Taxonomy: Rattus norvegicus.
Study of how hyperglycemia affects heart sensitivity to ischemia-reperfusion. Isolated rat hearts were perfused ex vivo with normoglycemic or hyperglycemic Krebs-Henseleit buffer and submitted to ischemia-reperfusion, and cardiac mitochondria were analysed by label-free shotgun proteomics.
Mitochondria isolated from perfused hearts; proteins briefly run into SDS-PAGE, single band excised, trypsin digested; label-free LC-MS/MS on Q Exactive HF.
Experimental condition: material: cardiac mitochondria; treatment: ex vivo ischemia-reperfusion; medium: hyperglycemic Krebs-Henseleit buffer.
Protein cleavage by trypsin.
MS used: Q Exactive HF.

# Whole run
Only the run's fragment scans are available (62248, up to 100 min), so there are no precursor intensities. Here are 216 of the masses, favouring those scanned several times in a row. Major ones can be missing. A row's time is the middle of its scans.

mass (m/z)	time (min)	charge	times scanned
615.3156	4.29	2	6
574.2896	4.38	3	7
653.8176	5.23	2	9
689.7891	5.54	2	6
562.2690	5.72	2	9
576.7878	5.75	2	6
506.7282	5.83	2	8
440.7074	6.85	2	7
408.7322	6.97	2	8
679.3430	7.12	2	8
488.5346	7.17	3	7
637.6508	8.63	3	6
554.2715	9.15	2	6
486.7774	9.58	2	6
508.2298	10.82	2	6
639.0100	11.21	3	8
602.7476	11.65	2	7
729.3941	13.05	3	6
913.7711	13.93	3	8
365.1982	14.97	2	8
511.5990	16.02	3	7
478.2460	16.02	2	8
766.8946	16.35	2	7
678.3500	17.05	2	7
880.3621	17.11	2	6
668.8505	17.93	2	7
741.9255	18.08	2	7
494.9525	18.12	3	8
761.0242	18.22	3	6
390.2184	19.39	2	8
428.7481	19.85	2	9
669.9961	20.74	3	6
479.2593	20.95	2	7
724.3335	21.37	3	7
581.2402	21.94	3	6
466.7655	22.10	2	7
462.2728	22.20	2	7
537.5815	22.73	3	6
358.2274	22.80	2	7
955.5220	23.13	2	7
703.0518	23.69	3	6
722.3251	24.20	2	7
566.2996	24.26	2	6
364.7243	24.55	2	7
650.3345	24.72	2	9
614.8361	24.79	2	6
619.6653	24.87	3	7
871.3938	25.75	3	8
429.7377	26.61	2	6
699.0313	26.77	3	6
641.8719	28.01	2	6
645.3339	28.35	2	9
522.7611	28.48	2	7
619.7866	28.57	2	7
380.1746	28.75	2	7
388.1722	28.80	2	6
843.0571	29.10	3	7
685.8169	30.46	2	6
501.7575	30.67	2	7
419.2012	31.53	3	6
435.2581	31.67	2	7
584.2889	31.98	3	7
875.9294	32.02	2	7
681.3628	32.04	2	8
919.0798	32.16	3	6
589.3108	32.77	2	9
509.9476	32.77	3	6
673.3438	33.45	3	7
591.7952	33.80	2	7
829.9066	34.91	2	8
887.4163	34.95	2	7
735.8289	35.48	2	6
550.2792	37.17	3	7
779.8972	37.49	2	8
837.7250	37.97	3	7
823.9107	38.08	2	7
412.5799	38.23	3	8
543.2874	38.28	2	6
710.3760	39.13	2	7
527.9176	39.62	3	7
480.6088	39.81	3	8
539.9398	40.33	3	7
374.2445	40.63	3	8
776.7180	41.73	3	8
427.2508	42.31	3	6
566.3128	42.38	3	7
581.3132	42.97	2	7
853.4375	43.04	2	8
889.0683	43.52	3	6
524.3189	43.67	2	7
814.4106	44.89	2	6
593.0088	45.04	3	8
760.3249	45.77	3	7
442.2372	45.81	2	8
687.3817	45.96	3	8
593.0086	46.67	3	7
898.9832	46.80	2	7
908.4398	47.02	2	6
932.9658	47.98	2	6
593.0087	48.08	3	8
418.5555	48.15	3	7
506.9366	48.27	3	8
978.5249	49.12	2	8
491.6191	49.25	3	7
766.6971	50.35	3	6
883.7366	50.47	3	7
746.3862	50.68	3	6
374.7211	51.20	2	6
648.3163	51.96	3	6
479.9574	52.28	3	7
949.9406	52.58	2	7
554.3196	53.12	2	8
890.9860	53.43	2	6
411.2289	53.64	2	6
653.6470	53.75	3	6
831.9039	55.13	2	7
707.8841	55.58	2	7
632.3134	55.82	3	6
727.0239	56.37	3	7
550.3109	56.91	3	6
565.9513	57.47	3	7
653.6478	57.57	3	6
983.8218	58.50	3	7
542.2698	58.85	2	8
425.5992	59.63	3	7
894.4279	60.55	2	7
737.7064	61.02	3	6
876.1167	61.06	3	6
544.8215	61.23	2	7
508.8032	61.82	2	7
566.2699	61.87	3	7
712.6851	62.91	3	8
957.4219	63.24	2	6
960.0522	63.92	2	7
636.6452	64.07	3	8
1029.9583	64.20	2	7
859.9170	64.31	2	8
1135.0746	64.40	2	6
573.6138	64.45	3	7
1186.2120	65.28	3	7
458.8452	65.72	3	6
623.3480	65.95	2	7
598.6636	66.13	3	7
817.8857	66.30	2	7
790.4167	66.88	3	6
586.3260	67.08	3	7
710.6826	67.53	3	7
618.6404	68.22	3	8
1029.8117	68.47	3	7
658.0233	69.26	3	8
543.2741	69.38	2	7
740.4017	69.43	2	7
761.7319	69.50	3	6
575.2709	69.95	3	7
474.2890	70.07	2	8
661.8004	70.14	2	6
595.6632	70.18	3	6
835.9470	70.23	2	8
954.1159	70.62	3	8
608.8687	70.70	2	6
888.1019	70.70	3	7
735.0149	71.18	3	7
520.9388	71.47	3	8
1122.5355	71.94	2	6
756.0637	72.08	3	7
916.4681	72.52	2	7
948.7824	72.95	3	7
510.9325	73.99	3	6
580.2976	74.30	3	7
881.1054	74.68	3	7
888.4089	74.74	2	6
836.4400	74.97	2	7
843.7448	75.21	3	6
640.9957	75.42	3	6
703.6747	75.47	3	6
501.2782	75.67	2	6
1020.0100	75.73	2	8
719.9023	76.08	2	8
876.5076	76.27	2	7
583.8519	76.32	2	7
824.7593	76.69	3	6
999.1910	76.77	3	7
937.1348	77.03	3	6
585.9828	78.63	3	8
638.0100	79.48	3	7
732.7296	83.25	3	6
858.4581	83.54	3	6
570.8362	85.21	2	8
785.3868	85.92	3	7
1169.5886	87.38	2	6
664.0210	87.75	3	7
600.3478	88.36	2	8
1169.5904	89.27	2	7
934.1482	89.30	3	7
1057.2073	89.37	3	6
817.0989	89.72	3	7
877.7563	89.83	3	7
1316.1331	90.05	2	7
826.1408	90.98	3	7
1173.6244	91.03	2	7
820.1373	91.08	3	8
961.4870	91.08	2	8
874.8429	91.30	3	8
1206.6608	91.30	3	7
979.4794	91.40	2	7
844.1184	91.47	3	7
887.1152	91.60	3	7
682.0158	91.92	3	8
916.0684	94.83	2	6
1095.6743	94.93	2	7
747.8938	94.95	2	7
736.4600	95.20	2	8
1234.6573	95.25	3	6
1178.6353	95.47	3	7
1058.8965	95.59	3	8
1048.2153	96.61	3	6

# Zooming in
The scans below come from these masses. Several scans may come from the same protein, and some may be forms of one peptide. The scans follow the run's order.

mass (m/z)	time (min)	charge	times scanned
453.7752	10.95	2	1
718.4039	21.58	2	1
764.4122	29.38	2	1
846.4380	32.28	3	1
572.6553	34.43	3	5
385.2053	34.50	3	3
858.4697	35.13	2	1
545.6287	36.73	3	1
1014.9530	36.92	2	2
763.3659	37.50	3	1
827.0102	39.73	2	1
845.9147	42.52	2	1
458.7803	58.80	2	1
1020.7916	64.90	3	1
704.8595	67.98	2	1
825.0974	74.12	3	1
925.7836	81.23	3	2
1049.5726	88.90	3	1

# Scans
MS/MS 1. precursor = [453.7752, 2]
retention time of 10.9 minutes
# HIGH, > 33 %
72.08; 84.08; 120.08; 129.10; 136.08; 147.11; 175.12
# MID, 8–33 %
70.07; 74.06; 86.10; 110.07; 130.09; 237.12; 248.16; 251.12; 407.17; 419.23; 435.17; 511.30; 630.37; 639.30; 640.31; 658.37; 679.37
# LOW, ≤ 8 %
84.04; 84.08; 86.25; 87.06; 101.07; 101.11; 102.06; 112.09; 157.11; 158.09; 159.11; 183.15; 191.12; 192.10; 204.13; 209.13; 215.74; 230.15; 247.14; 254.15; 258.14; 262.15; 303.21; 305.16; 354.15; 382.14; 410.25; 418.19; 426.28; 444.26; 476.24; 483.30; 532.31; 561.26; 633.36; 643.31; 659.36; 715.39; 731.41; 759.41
Explained peaks: y1-H2O (129.10) | imm(K-NH3) (84.08) | imm(V) (72.08) | y1 (147.11) | imm(F) (120.08) | y1-NH3 (130.09) | imm(L/I) (86.10) | y6 (679.37) | y4 (419.23) | a1 (101.11) | imm(Q) (101.07) | imm(Q-NH3) (84.04) | y2 (204.13) | y5-NH3++ (258.14) | y5 (532.31)
Possible peptides:
1) KVFISQGK (confidence 99%)

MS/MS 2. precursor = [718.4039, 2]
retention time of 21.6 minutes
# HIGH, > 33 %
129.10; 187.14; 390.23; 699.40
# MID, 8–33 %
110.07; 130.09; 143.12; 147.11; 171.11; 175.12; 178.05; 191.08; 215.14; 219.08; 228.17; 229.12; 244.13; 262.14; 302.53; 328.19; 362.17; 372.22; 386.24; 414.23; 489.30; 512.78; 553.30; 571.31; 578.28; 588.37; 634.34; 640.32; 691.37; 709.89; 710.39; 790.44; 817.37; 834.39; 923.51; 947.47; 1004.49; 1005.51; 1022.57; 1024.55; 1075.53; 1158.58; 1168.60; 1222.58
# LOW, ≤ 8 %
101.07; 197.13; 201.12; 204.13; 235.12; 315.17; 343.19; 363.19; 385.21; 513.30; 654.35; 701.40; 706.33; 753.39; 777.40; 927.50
Explained peaks: y1-H2O (129.10) | b8-NH3++ (390.23) | y10 (923.51) | y1 (147.11) | b6-NH3 (553.30) | y7 (640.32) | p-NH3++ M+1 (710.39) | imm(H) (110.07) | y11 (1022.57) | p-NH3++ (709.89) | b4 (414.23) | y1-NH3 (130.09) | a4 (386.24) | b5 (513.30) | y14++ (654.35) | y2 (204.13) | b3 (315.17) | y8 (753.39)
Possible peptides:
1) KGEVVGLLGHNGAGK (confidence 99%)
Probable co-eluting peptide: TIM(ox)AGLQQTNSEK, charge 2, m/z 718.85; its peaks: b2 (215.14) | b3 (362.17) | y3 (363.19) | y5 (578.28) | y6 (706.33) | y7 (834.39) | y8 (947.47) | y9 (1004.49) | y10 (1075.53)

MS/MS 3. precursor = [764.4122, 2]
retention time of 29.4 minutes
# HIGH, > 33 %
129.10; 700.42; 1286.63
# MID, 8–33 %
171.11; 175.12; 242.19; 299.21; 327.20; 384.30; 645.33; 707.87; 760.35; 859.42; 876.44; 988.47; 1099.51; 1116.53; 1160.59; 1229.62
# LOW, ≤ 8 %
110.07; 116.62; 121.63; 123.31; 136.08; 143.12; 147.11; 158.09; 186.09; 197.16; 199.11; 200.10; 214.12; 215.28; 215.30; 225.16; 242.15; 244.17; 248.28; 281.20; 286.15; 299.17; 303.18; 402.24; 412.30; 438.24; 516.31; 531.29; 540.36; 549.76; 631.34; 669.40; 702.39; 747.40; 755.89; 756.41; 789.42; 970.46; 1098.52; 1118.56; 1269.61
Explained peaks: y11 (1286.63) | y9 (1116.53) | y12++ (707.87) | y8 (988.47) | y5 (645.33) | y7 (859.42) | y1 (175.12) | b3 (299.21) | y6 (760.35) | b2 (242.19) | a4 (384.30) | y9-NH3 (1099.51) | y10 (1229.62) | y9-H2O (1098.52) | y3 (402.24) | y11-NH3 (1269.61) | y2 (303.18) | int. GIQ (299.17) | p-NH3++ (755.89) | b6 (669.40) | b2-NH3 (225.16) | y8-H2O (970.46) | b3-H2O (281.20) | y4 (531.29) | y9-H2O++ (549.76) | b4 (412.30) | b5 (540.36) | y1-NH3 (158.09) | y2-NH3 (286.15)
Possible peptides:
1) IKGIQEVDNEVQR (confidence 99%)
Probable co-eluting peptide: AVAQGNLSSADVQAAK, charge 2, m/z 765.40; its peaks: y1 (147.11) | b2 (171.11) | b3 (242.15) | y5 (516.31) | y6 (631.34) | y9 (876.44) | y12 (1160.59)

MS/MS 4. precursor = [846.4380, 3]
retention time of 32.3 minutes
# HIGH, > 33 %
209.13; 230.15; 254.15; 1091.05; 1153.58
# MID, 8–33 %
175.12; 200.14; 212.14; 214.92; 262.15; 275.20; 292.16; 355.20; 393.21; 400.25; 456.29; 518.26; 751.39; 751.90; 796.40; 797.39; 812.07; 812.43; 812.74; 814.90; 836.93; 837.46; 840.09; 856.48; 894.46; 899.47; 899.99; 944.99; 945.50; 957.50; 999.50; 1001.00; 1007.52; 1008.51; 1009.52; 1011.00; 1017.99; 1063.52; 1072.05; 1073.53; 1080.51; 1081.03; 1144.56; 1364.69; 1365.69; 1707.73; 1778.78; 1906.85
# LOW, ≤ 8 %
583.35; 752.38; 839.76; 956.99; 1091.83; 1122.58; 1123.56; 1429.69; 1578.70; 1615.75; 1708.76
Explained peaks: no ion series assigned
Possible peptides: unknown

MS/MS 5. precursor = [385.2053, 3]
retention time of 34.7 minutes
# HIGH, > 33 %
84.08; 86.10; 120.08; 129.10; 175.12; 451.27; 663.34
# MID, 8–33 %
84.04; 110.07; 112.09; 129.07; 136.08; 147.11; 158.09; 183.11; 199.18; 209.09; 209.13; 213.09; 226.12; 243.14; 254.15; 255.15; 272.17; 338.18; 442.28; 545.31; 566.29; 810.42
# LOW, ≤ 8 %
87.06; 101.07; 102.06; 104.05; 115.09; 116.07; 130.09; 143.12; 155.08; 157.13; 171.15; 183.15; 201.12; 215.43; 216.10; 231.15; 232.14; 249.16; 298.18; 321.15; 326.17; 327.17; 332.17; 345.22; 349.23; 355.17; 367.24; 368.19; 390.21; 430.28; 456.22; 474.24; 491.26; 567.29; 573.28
Explained peaks: imm(L/I) (86.10) | y1 (175.12) | y5 (663.34) | imm(K-NH3) (84.08) | imm(F) (120.08) | y3 (451.27) | y2 (338.18) | imm(Y) (136.08) | y1-NH3 (158.09) | y6 (810.42) | y4 (566.29) | int. PD (213.09) | imm(R-NH3) (112.09) | int. NK (243.14) | y5++ (332.17) | int. PDL (326.17) | b4-NH3 (474.24) | b4 (491.26) | b3-NH3 (327.17) | y2-NH3 (321.15) | b2 (216.10) | imm(N) (87.06)
Possible peptides:
1) TNKFPDLYR (confidence 99%)

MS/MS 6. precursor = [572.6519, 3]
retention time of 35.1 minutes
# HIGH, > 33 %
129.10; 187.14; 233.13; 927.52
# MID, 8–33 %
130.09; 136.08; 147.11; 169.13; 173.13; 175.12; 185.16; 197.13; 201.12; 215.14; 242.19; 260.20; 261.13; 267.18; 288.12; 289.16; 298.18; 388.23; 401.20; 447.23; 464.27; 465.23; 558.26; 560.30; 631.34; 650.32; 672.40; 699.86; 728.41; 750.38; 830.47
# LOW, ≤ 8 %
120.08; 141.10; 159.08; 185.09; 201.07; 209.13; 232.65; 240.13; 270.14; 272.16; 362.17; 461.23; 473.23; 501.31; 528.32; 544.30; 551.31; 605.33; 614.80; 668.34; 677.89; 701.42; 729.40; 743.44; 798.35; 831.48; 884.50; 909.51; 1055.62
Explained peaks: y1-H2O (129.10) | a2 (233.13) | y9 (927.52) | int. TGE (288.12) | y1 (147.11) | y14++ (728.41) | b2 (261.13) | y9++ (464.27) | y8 (830.47) | y1-NH3 (130.09) | y2 (260.20) | y2-H2O (242.19) | int. ITGE (401.20) | b3-CH4SO (298.18) | y6 (672.40) | b2-CH4SO (197.13) | y10++ (528.32) | y10 (1055.62) | y7 (743.44) | y13++ (677.89) | b3 (362.17) | y9-H2O (909.51)
Possible peptides:
1) M(ox)ITGEIKPSAGQVQLK (confidence 99%)

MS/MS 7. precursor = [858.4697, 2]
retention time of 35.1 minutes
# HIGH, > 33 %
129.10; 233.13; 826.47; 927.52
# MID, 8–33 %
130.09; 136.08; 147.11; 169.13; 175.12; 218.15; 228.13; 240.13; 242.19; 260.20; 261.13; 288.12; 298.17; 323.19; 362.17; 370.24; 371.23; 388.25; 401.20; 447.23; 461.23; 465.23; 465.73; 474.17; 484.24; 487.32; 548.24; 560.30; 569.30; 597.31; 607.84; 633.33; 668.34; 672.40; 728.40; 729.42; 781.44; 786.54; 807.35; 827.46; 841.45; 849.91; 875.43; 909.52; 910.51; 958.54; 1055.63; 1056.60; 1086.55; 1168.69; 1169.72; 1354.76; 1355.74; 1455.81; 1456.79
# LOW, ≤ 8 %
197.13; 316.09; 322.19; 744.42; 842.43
Same neutral mass as scan 6, at another charge and at about the same time. The peaks in common include scan 6's b2, b3, y1, y2, y6, y9, y10 and y14++.
Explained peaks: y9 (927.52) | y1-H2O (129.10) | p-CH4SO++ (826.47) | a2 (233.13) | b2 (261.13) | y10 (1055.63) | b5 (548.24) | y11 (1168.69) | y1 (147.11) | y2 (260.20) | b5-CH4SO (484.24) | y4 (487.32) | b3 (362.17) | y14++ (728.40) | y14 (1455.81) | int. ITGE (401.20) | b3-CH4SO (298.17) | y2-H2O (242.19) | y3 (388.25) | int. QV (228.13) | int. TGE (288.12) | y13 (1354.76) | y9-H2O (909.52) | y1-NH3 (130.09) | y3-NH3 (371.23) | y9-NH3 (910.51) | y6 (672.40) | b2-CH4SO (197.13)
Possible peptides:
1) M(ox)ITGEIKPSAGQVQLK (confidence 99%)

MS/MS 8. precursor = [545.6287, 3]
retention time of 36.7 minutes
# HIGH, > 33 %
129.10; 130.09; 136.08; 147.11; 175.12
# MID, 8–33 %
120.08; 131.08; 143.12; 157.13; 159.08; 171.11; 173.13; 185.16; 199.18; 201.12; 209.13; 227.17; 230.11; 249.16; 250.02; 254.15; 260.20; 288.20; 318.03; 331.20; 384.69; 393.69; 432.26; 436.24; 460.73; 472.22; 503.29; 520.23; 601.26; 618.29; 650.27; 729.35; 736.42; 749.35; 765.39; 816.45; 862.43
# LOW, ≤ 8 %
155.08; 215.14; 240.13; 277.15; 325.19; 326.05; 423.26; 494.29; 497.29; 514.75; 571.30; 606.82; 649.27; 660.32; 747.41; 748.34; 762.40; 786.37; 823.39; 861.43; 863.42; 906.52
Explained peaks: y1-H2O (129.10) | imm(Y) (136.08) | y1 (147.11) | y1-NH3 (130.09) | b5 (601.26) | y6 (736.42) | b6 (729.35) | b7++ (393.69) | y2 (260.20) | b4 (472.22) | b7-H2O++ (384.69) | b10++ (571.30) | y8 (906.52) | y4 (494.29) | b7 (786.37) | y3 (423.26) | b9++ (514.75) | b11++ (606.82)
Possible peptides:
1) GREEEKGIELAYLK (confidence 99%)

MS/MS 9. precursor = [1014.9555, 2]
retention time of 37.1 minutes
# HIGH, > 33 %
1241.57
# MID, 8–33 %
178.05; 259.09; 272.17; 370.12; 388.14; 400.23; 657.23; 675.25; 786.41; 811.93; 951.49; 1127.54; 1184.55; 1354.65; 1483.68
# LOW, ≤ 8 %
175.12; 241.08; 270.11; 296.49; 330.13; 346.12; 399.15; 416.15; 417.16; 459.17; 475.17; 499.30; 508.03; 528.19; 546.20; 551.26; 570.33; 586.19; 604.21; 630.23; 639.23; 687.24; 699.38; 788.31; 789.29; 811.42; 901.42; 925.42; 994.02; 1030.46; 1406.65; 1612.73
Explained peaks: y12 (1241.57) | y11 (1184.55) | y10 (1127.54) | y13 (1354.65) | y2 (272.17) | y3 (400.23) | y7 (786.41) | b6 (675.25) | int. EE (259.09) | y14 (1483.68) | b6-H2O (657.23) | int. EEE (388.14) | int. EEE-H2O (370.12) | y5 (570.33) | y1 (175.12) | b5 (546.20) | int. EE-H2O (241.08) | b4 (417.16) | y8 (901.42) | b5-H2O (528.19) | b4-H2O (399.15) | y4 (499.30) | b3-H2O (270.11) | int. SEE (346.12) | y6 (699.38) | y15 (1612.73) | y9 (1030.46) | int. SEEE (475.17)
Possible peptides:
1) ASEEEEIGGPEDSEAVQPR (confidence 99%)

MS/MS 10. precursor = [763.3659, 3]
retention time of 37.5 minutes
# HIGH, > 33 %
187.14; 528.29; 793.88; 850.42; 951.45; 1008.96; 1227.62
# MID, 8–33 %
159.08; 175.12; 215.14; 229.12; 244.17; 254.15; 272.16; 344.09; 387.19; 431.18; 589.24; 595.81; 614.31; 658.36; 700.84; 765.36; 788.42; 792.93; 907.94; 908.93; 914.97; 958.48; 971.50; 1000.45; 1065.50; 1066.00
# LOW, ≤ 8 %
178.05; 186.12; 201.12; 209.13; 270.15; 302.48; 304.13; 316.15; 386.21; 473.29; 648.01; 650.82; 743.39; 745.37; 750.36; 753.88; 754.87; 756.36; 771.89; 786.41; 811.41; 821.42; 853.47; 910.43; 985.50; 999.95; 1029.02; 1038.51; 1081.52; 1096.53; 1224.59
Explained peaks: y16++ (793.88) | y20++ (1008.96) | y17++ (850.42) | y19++ (951.45) | y11++ (528.29) | y18++ (907.94) | y14++ (700.84) | b2 (159.08) | y1 (175.12) | b3-H2O (254.15) | y21++ M+1 (1066.00) | y20-NH3++ (1000.45) | y15++ (765.36) | b3 (272.16) | b6 (589.24) | b4 (387.19) | a3 (244.17) | int. IDSD (431.18) | int. ID (229.12) | y21++ (1065.50) | int. IDS (316.15) | y4 (386.21) | y15-H2O++ (756.36) | int. ID-CO (201.12) | y20-H2O++ (999.95) | y9-NH3 (811.41)
Possible peptides:
1) SAIDSDIGETEDVQAGGTRGPGR (confidence 99%)

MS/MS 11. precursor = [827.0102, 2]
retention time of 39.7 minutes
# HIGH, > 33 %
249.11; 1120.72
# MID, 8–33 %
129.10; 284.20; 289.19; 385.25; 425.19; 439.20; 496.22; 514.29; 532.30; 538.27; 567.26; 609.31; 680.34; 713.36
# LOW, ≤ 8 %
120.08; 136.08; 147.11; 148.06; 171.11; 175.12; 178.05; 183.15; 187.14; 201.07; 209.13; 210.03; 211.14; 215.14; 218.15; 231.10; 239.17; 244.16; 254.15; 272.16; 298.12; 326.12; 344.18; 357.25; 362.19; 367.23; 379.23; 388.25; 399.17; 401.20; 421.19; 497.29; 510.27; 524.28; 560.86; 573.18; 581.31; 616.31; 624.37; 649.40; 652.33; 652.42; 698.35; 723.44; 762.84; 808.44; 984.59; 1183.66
Explained peaks: no ion series assigned
Possible peptides: not identified

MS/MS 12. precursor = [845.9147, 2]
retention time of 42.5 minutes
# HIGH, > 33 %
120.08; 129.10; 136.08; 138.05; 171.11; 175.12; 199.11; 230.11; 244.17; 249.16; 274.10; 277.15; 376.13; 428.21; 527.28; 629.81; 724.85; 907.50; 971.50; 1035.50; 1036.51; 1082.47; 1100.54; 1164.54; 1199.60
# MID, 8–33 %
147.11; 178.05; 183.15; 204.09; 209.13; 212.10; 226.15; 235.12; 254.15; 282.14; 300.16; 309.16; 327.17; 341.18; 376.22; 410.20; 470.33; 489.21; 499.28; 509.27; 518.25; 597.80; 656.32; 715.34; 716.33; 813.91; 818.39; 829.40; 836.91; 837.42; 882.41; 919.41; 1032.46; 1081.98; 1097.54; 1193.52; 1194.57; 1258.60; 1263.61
Explained peaks: y8-CH4SO (971.50) | y8 (1035.50) | y9-CH4SO (1100.54) | b4 (428.21) | b2 (199.11) | y9 (1164.54) | y1 (175.12) | b5 (527.28) | a2 (171.11) | b6 (656.32) | y10 (1263.61) | int. PTQ (327.17) | p-CH4SO++ (813.91) | y8++ (518.25) | b3 (300.16) | p-H2O++ M+1 (837.42) | b4-H2O (410.20) | p-H2O++ (836.91) | b3-H2O (282.14) | b5-H2O (509.27) | int. PTQ-H2O (309.16)
Possible peptides:
1) TPTQVEPLNM(ox)EIM(ox)R (confidence 90%)

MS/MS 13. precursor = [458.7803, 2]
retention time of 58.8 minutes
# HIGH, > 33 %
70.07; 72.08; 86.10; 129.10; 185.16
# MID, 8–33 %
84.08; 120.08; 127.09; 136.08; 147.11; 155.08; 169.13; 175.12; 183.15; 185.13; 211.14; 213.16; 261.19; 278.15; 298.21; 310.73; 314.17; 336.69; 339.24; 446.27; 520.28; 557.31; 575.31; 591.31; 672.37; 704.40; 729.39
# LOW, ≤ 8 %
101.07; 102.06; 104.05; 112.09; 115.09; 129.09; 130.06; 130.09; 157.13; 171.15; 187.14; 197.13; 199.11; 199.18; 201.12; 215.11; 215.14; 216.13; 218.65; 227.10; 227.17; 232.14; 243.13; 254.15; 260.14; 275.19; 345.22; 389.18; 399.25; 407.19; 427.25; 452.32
Explained peaks: imm(L/I) (86.10) | imm(V) (72.08) | a2 (185.16) | y1-H2O (129.10) | b2 (213.16) | y6 (704.40) | y2 (278.15) | imm(K-NH3) (84.08) | y5 (591.31) | int. LA (185.13) | y1 (147.11) | int. ALE (314.17) | y4 (520.28) | int. LLA (298.21) | int. LALE (427.25) | y3-H2O (389.18) | int. LE (243.13) | int. LL-CO (199.18) | y3 (407.19) | imm(M) (104.05) | int. LA-CO (157.13) | int. LE-CO (215.14) | imm(E) (102.06) | int. LL (227.17) | y1-NH3 (130.09) | y2-H2O (260.14)
Possible peptides:
1) VLLALEMK (confidence 99%)

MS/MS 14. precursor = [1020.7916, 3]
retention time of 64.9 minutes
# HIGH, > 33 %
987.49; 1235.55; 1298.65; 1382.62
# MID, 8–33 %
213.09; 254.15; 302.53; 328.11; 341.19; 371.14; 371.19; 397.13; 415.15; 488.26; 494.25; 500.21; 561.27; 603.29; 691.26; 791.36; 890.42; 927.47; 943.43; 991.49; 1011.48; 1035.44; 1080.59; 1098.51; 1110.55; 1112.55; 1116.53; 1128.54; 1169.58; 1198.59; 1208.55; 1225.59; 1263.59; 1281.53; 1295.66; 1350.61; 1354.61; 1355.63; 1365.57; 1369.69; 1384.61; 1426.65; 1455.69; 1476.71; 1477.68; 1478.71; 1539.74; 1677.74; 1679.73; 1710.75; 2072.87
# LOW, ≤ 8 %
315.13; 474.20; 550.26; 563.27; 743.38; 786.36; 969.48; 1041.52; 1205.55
Explained peaks: y9 (987.49) | b11 (1382.62) | b10 (1235.55) | y7 (791.36) | int. PDD (328.11) | y10 (1116.53) | y9++ (494.25) | y4 (488.26) | y3 (341.19) | y10-H2O (1098.51) | y8 (890.42) | int. PDDS (415.15) | y12 (1350.61) | b17 (2072.87) | y11 (1263.59) | y5 (603.29) | y15 (1677.74) | int. PD (213.09) | b8 (943.43) | b11-NH3 (1365.57) | y9-H2O (969.48) | y10-NH3++ (550.26)
Possible peptides:
1) TVLDNERDYEFPDDSFEPVSTDFHGK picked at isotope +1 (confidence 90%)

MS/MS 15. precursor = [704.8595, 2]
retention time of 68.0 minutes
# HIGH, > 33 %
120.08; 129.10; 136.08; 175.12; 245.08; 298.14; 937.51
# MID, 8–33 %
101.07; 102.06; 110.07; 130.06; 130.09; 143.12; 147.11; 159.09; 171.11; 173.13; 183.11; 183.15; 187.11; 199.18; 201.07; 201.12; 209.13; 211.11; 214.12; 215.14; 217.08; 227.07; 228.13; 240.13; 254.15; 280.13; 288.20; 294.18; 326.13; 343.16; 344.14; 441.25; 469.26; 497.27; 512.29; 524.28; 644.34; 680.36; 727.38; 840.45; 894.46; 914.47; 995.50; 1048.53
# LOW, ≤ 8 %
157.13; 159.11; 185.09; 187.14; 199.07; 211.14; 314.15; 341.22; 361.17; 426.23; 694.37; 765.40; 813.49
Explained peaks: y8 (937.51) | imm(F) (120.08) | y1-H2O (129.10) | b2 (245.08) | b3-H2O (326.13) | y1 (147.11) | imm(Q) (101.07) | int. LS (201.12) | y6 (727.38) | int. VQ (228.13) | b3 (344.14) | b2-H2O (227.07) | a1 (102.06) | y2 (294.18) | y1-NH3 (130.09) | int. PL-CO (183.15) | y9-NH3 (1048.53) | y4 (512.29) | int. LS-H2O (183.11) | int. PLSQA (497.27) | y9-H2O++ (524.28) | y7 (840.45) | int. LS-CO (173.13) | int. PLSQAF (644.34) | int. DVQ (343.16) | y8++ (469.26) | y3 (441.25) | a2 (217.08) | int. PL (211.14) | int. QPLS (426.23)
Possible peptides:
1) EDVQPLSQAFFK (confidence 99%)

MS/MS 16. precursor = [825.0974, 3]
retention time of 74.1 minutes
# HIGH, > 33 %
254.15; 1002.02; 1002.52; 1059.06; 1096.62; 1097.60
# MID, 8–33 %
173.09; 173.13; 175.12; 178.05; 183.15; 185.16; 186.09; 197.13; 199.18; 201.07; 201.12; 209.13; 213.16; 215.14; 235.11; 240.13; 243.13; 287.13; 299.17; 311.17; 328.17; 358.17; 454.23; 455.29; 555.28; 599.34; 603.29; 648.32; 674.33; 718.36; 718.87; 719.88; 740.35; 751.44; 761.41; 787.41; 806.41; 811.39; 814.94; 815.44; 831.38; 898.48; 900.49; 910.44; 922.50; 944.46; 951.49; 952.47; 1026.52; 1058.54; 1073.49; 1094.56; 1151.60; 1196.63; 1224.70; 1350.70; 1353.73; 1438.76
Explained peaks: y9 (1096.62) | y17++ M+1 (1002.52) | y17++ (1002.02) | y1 (175.12) | b3 (287.13) | b4 (358.17) | y18++ (1058.54) | y10 (1224.70) | b2 (173.09) | y16++ (951.49) | y6 (787.41) | y11 (1353.73) | y13++ M+1 (815.44) | y5 (674.33) | y7 (900.49) | b6-NH3 (555.28) | b5-NH3 (454.23) | y13++ (814.94) | int. NAL (299.17) | y4 (603.29)
Possible peptides:
1) TANALTSADFQEKPVIIASC(nem)LR (confidence 99%)

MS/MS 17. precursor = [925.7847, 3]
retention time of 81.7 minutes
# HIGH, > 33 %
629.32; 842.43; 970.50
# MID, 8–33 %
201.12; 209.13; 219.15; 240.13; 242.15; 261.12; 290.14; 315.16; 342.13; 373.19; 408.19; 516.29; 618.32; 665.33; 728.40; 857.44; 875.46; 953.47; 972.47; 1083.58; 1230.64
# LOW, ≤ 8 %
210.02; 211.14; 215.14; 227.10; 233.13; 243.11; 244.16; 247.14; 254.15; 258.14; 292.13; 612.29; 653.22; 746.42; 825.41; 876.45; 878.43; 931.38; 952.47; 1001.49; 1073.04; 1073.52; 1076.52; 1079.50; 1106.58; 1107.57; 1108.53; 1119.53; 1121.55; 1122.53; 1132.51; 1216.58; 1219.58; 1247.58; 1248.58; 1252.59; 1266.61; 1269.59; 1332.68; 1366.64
Explained peaks: y5 (629.32) | y8 (970.50) | y7 (842.43) | y9 (1083.58) | y8-NH3 (953.47) | y6 (728.40) | b2-H2O (240.13) | y2 (290.14) | int. PY (261.12) | int. PYF (408.19) | int. PED (342.13) | int. PYFPI (618.32) | b5 (665.33) | b7 (875.46) | int. IQ (242.15) | y10 (1230.64) | y5++ (315.16) | int. QN (243.11) | b10 (1216.58) | int. PE (227.10) | int. PY-CO (233.13) | y7-NH3 (825.41) | b18++ (1122.53) | y5-NH3 (612.29) | int. PI (211.14) | b2 (258.14)
Possible peptides:
1) EKPYFPIPEDC(nem)TFIQNVPLEDR (confidence 99%)

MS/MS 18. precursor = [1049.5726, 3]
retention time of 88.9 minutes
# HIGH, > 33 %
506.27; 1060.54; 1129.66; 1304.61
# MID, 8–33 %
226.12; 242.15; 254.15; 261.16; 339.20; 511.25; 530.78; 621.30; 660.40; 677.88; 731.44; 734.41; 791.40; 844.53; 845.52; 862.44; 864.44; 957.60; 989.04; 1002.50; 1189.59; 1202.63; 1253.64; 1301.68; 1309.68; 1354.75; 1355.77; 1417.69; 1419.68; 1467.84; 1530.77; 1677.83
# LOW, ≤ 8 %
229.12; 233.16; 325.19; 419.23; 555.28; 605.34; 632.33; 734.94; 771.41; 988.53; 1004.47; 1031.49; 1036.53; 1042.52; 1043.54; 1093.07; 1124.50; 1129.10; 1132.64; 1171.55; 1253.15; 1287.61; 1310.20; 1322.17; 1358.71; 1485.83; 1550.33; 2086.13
Explained peaks: y4 (506.27) | y10 (1060.54) | y12 (1304.61) | b11 (1129.66) | y7 (791.40) | y13 (1417.69) | int. PQ (226.12) | y11 (1189.59) | b8 (844.53) | b9 (957.60) | y8 (862.44) | b13 (1354.75) | b13++ (677.88) | int. PQI (339.20) | b7 (731.44) | b6 (660.40) | b14 (1467.84) | y5 (621.30) | y15 (1677.83) | y10++ (530.78) | int. IF (261.16) | y14 (1530.77) | int. QI (242.15) | int. IF-CO (233.16) | int. LD (229.12) | y11-H2O (1171.55) | int. LTFG (419.23) | int. PTAGLD (555.28) | b12-NH3++ (605.34) | y10-H2O (1042.52)
Possible peptides:
1) KLTFGIAILGDPQIFLLDEPTAGLDPFSR picked at isotope +2 (confidence 99%)

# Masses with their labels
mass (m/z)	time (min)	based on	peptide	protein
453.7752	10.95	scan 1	KVFISQGK	Abca8a
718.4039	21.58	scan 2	KGEVVGLLGHNGAGK	Abca8a
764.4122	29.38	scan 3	IKGIQEVDNEVQR	Abca8a
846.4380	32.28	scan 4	unassigned	-
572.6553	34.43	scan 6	M(ox)ITGEIKPSAGQVQLK	Abca8a
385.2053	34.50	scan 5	TNKFPDLYR	Abca8a
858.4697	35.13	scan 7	M(ox)ITGEIKPSAGQVQLK	Abca8a
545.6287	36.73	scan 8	GREEEKGIELAYLK	Dguok
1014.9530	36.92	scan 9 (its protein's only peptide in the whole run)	ASEEEEIGGPEDSEAVQPR	Nol3 (rests on one peptide)
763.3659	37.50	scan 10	SAIDSDIGETEDVQAGGTRGPGR	Abca8a
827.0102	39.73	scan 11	unassigned	-
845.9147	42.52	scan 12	TPTQVEPLNM(ox)EIM(ox)R	Abca8a
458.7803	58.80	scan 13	VLLALEMK	Abca8a
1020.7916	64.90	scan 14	TVLDNERDYEFPDDSFEPVSTDFHGK picked at isotope +1	Abca8a
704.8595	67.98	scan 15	EDVQPLSQAFFK	Abca8a
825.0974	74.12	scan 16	TANALTSADFQEKPVIIASC(nem)LR	Abca8a
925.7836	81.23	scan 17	EKPYFPIPEDC(nem)TFIQNVPLEDR	Hnrnpu
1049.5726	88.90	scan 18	KLTFGIAILGDPQIFLLDEPTAGLDPFSR picked at isotope +2	Abca8a

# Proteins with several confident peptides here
- Scans 1, 2, 3, 5, 6, 7, 10, 12, 13, 14, 15, 16 and 18: 12 peptides of ATP-binding cassette, subfamily A (ABC1), member 8a (Abca8a, D3ZCF8). These scans cover residues 458-483, 591-611, 628-656, 689-696, 759-767, 798-820, 1268-1289, 1318-1332, 1338-1353, 1524-1537 and 1559-1570 of its 1624 residues.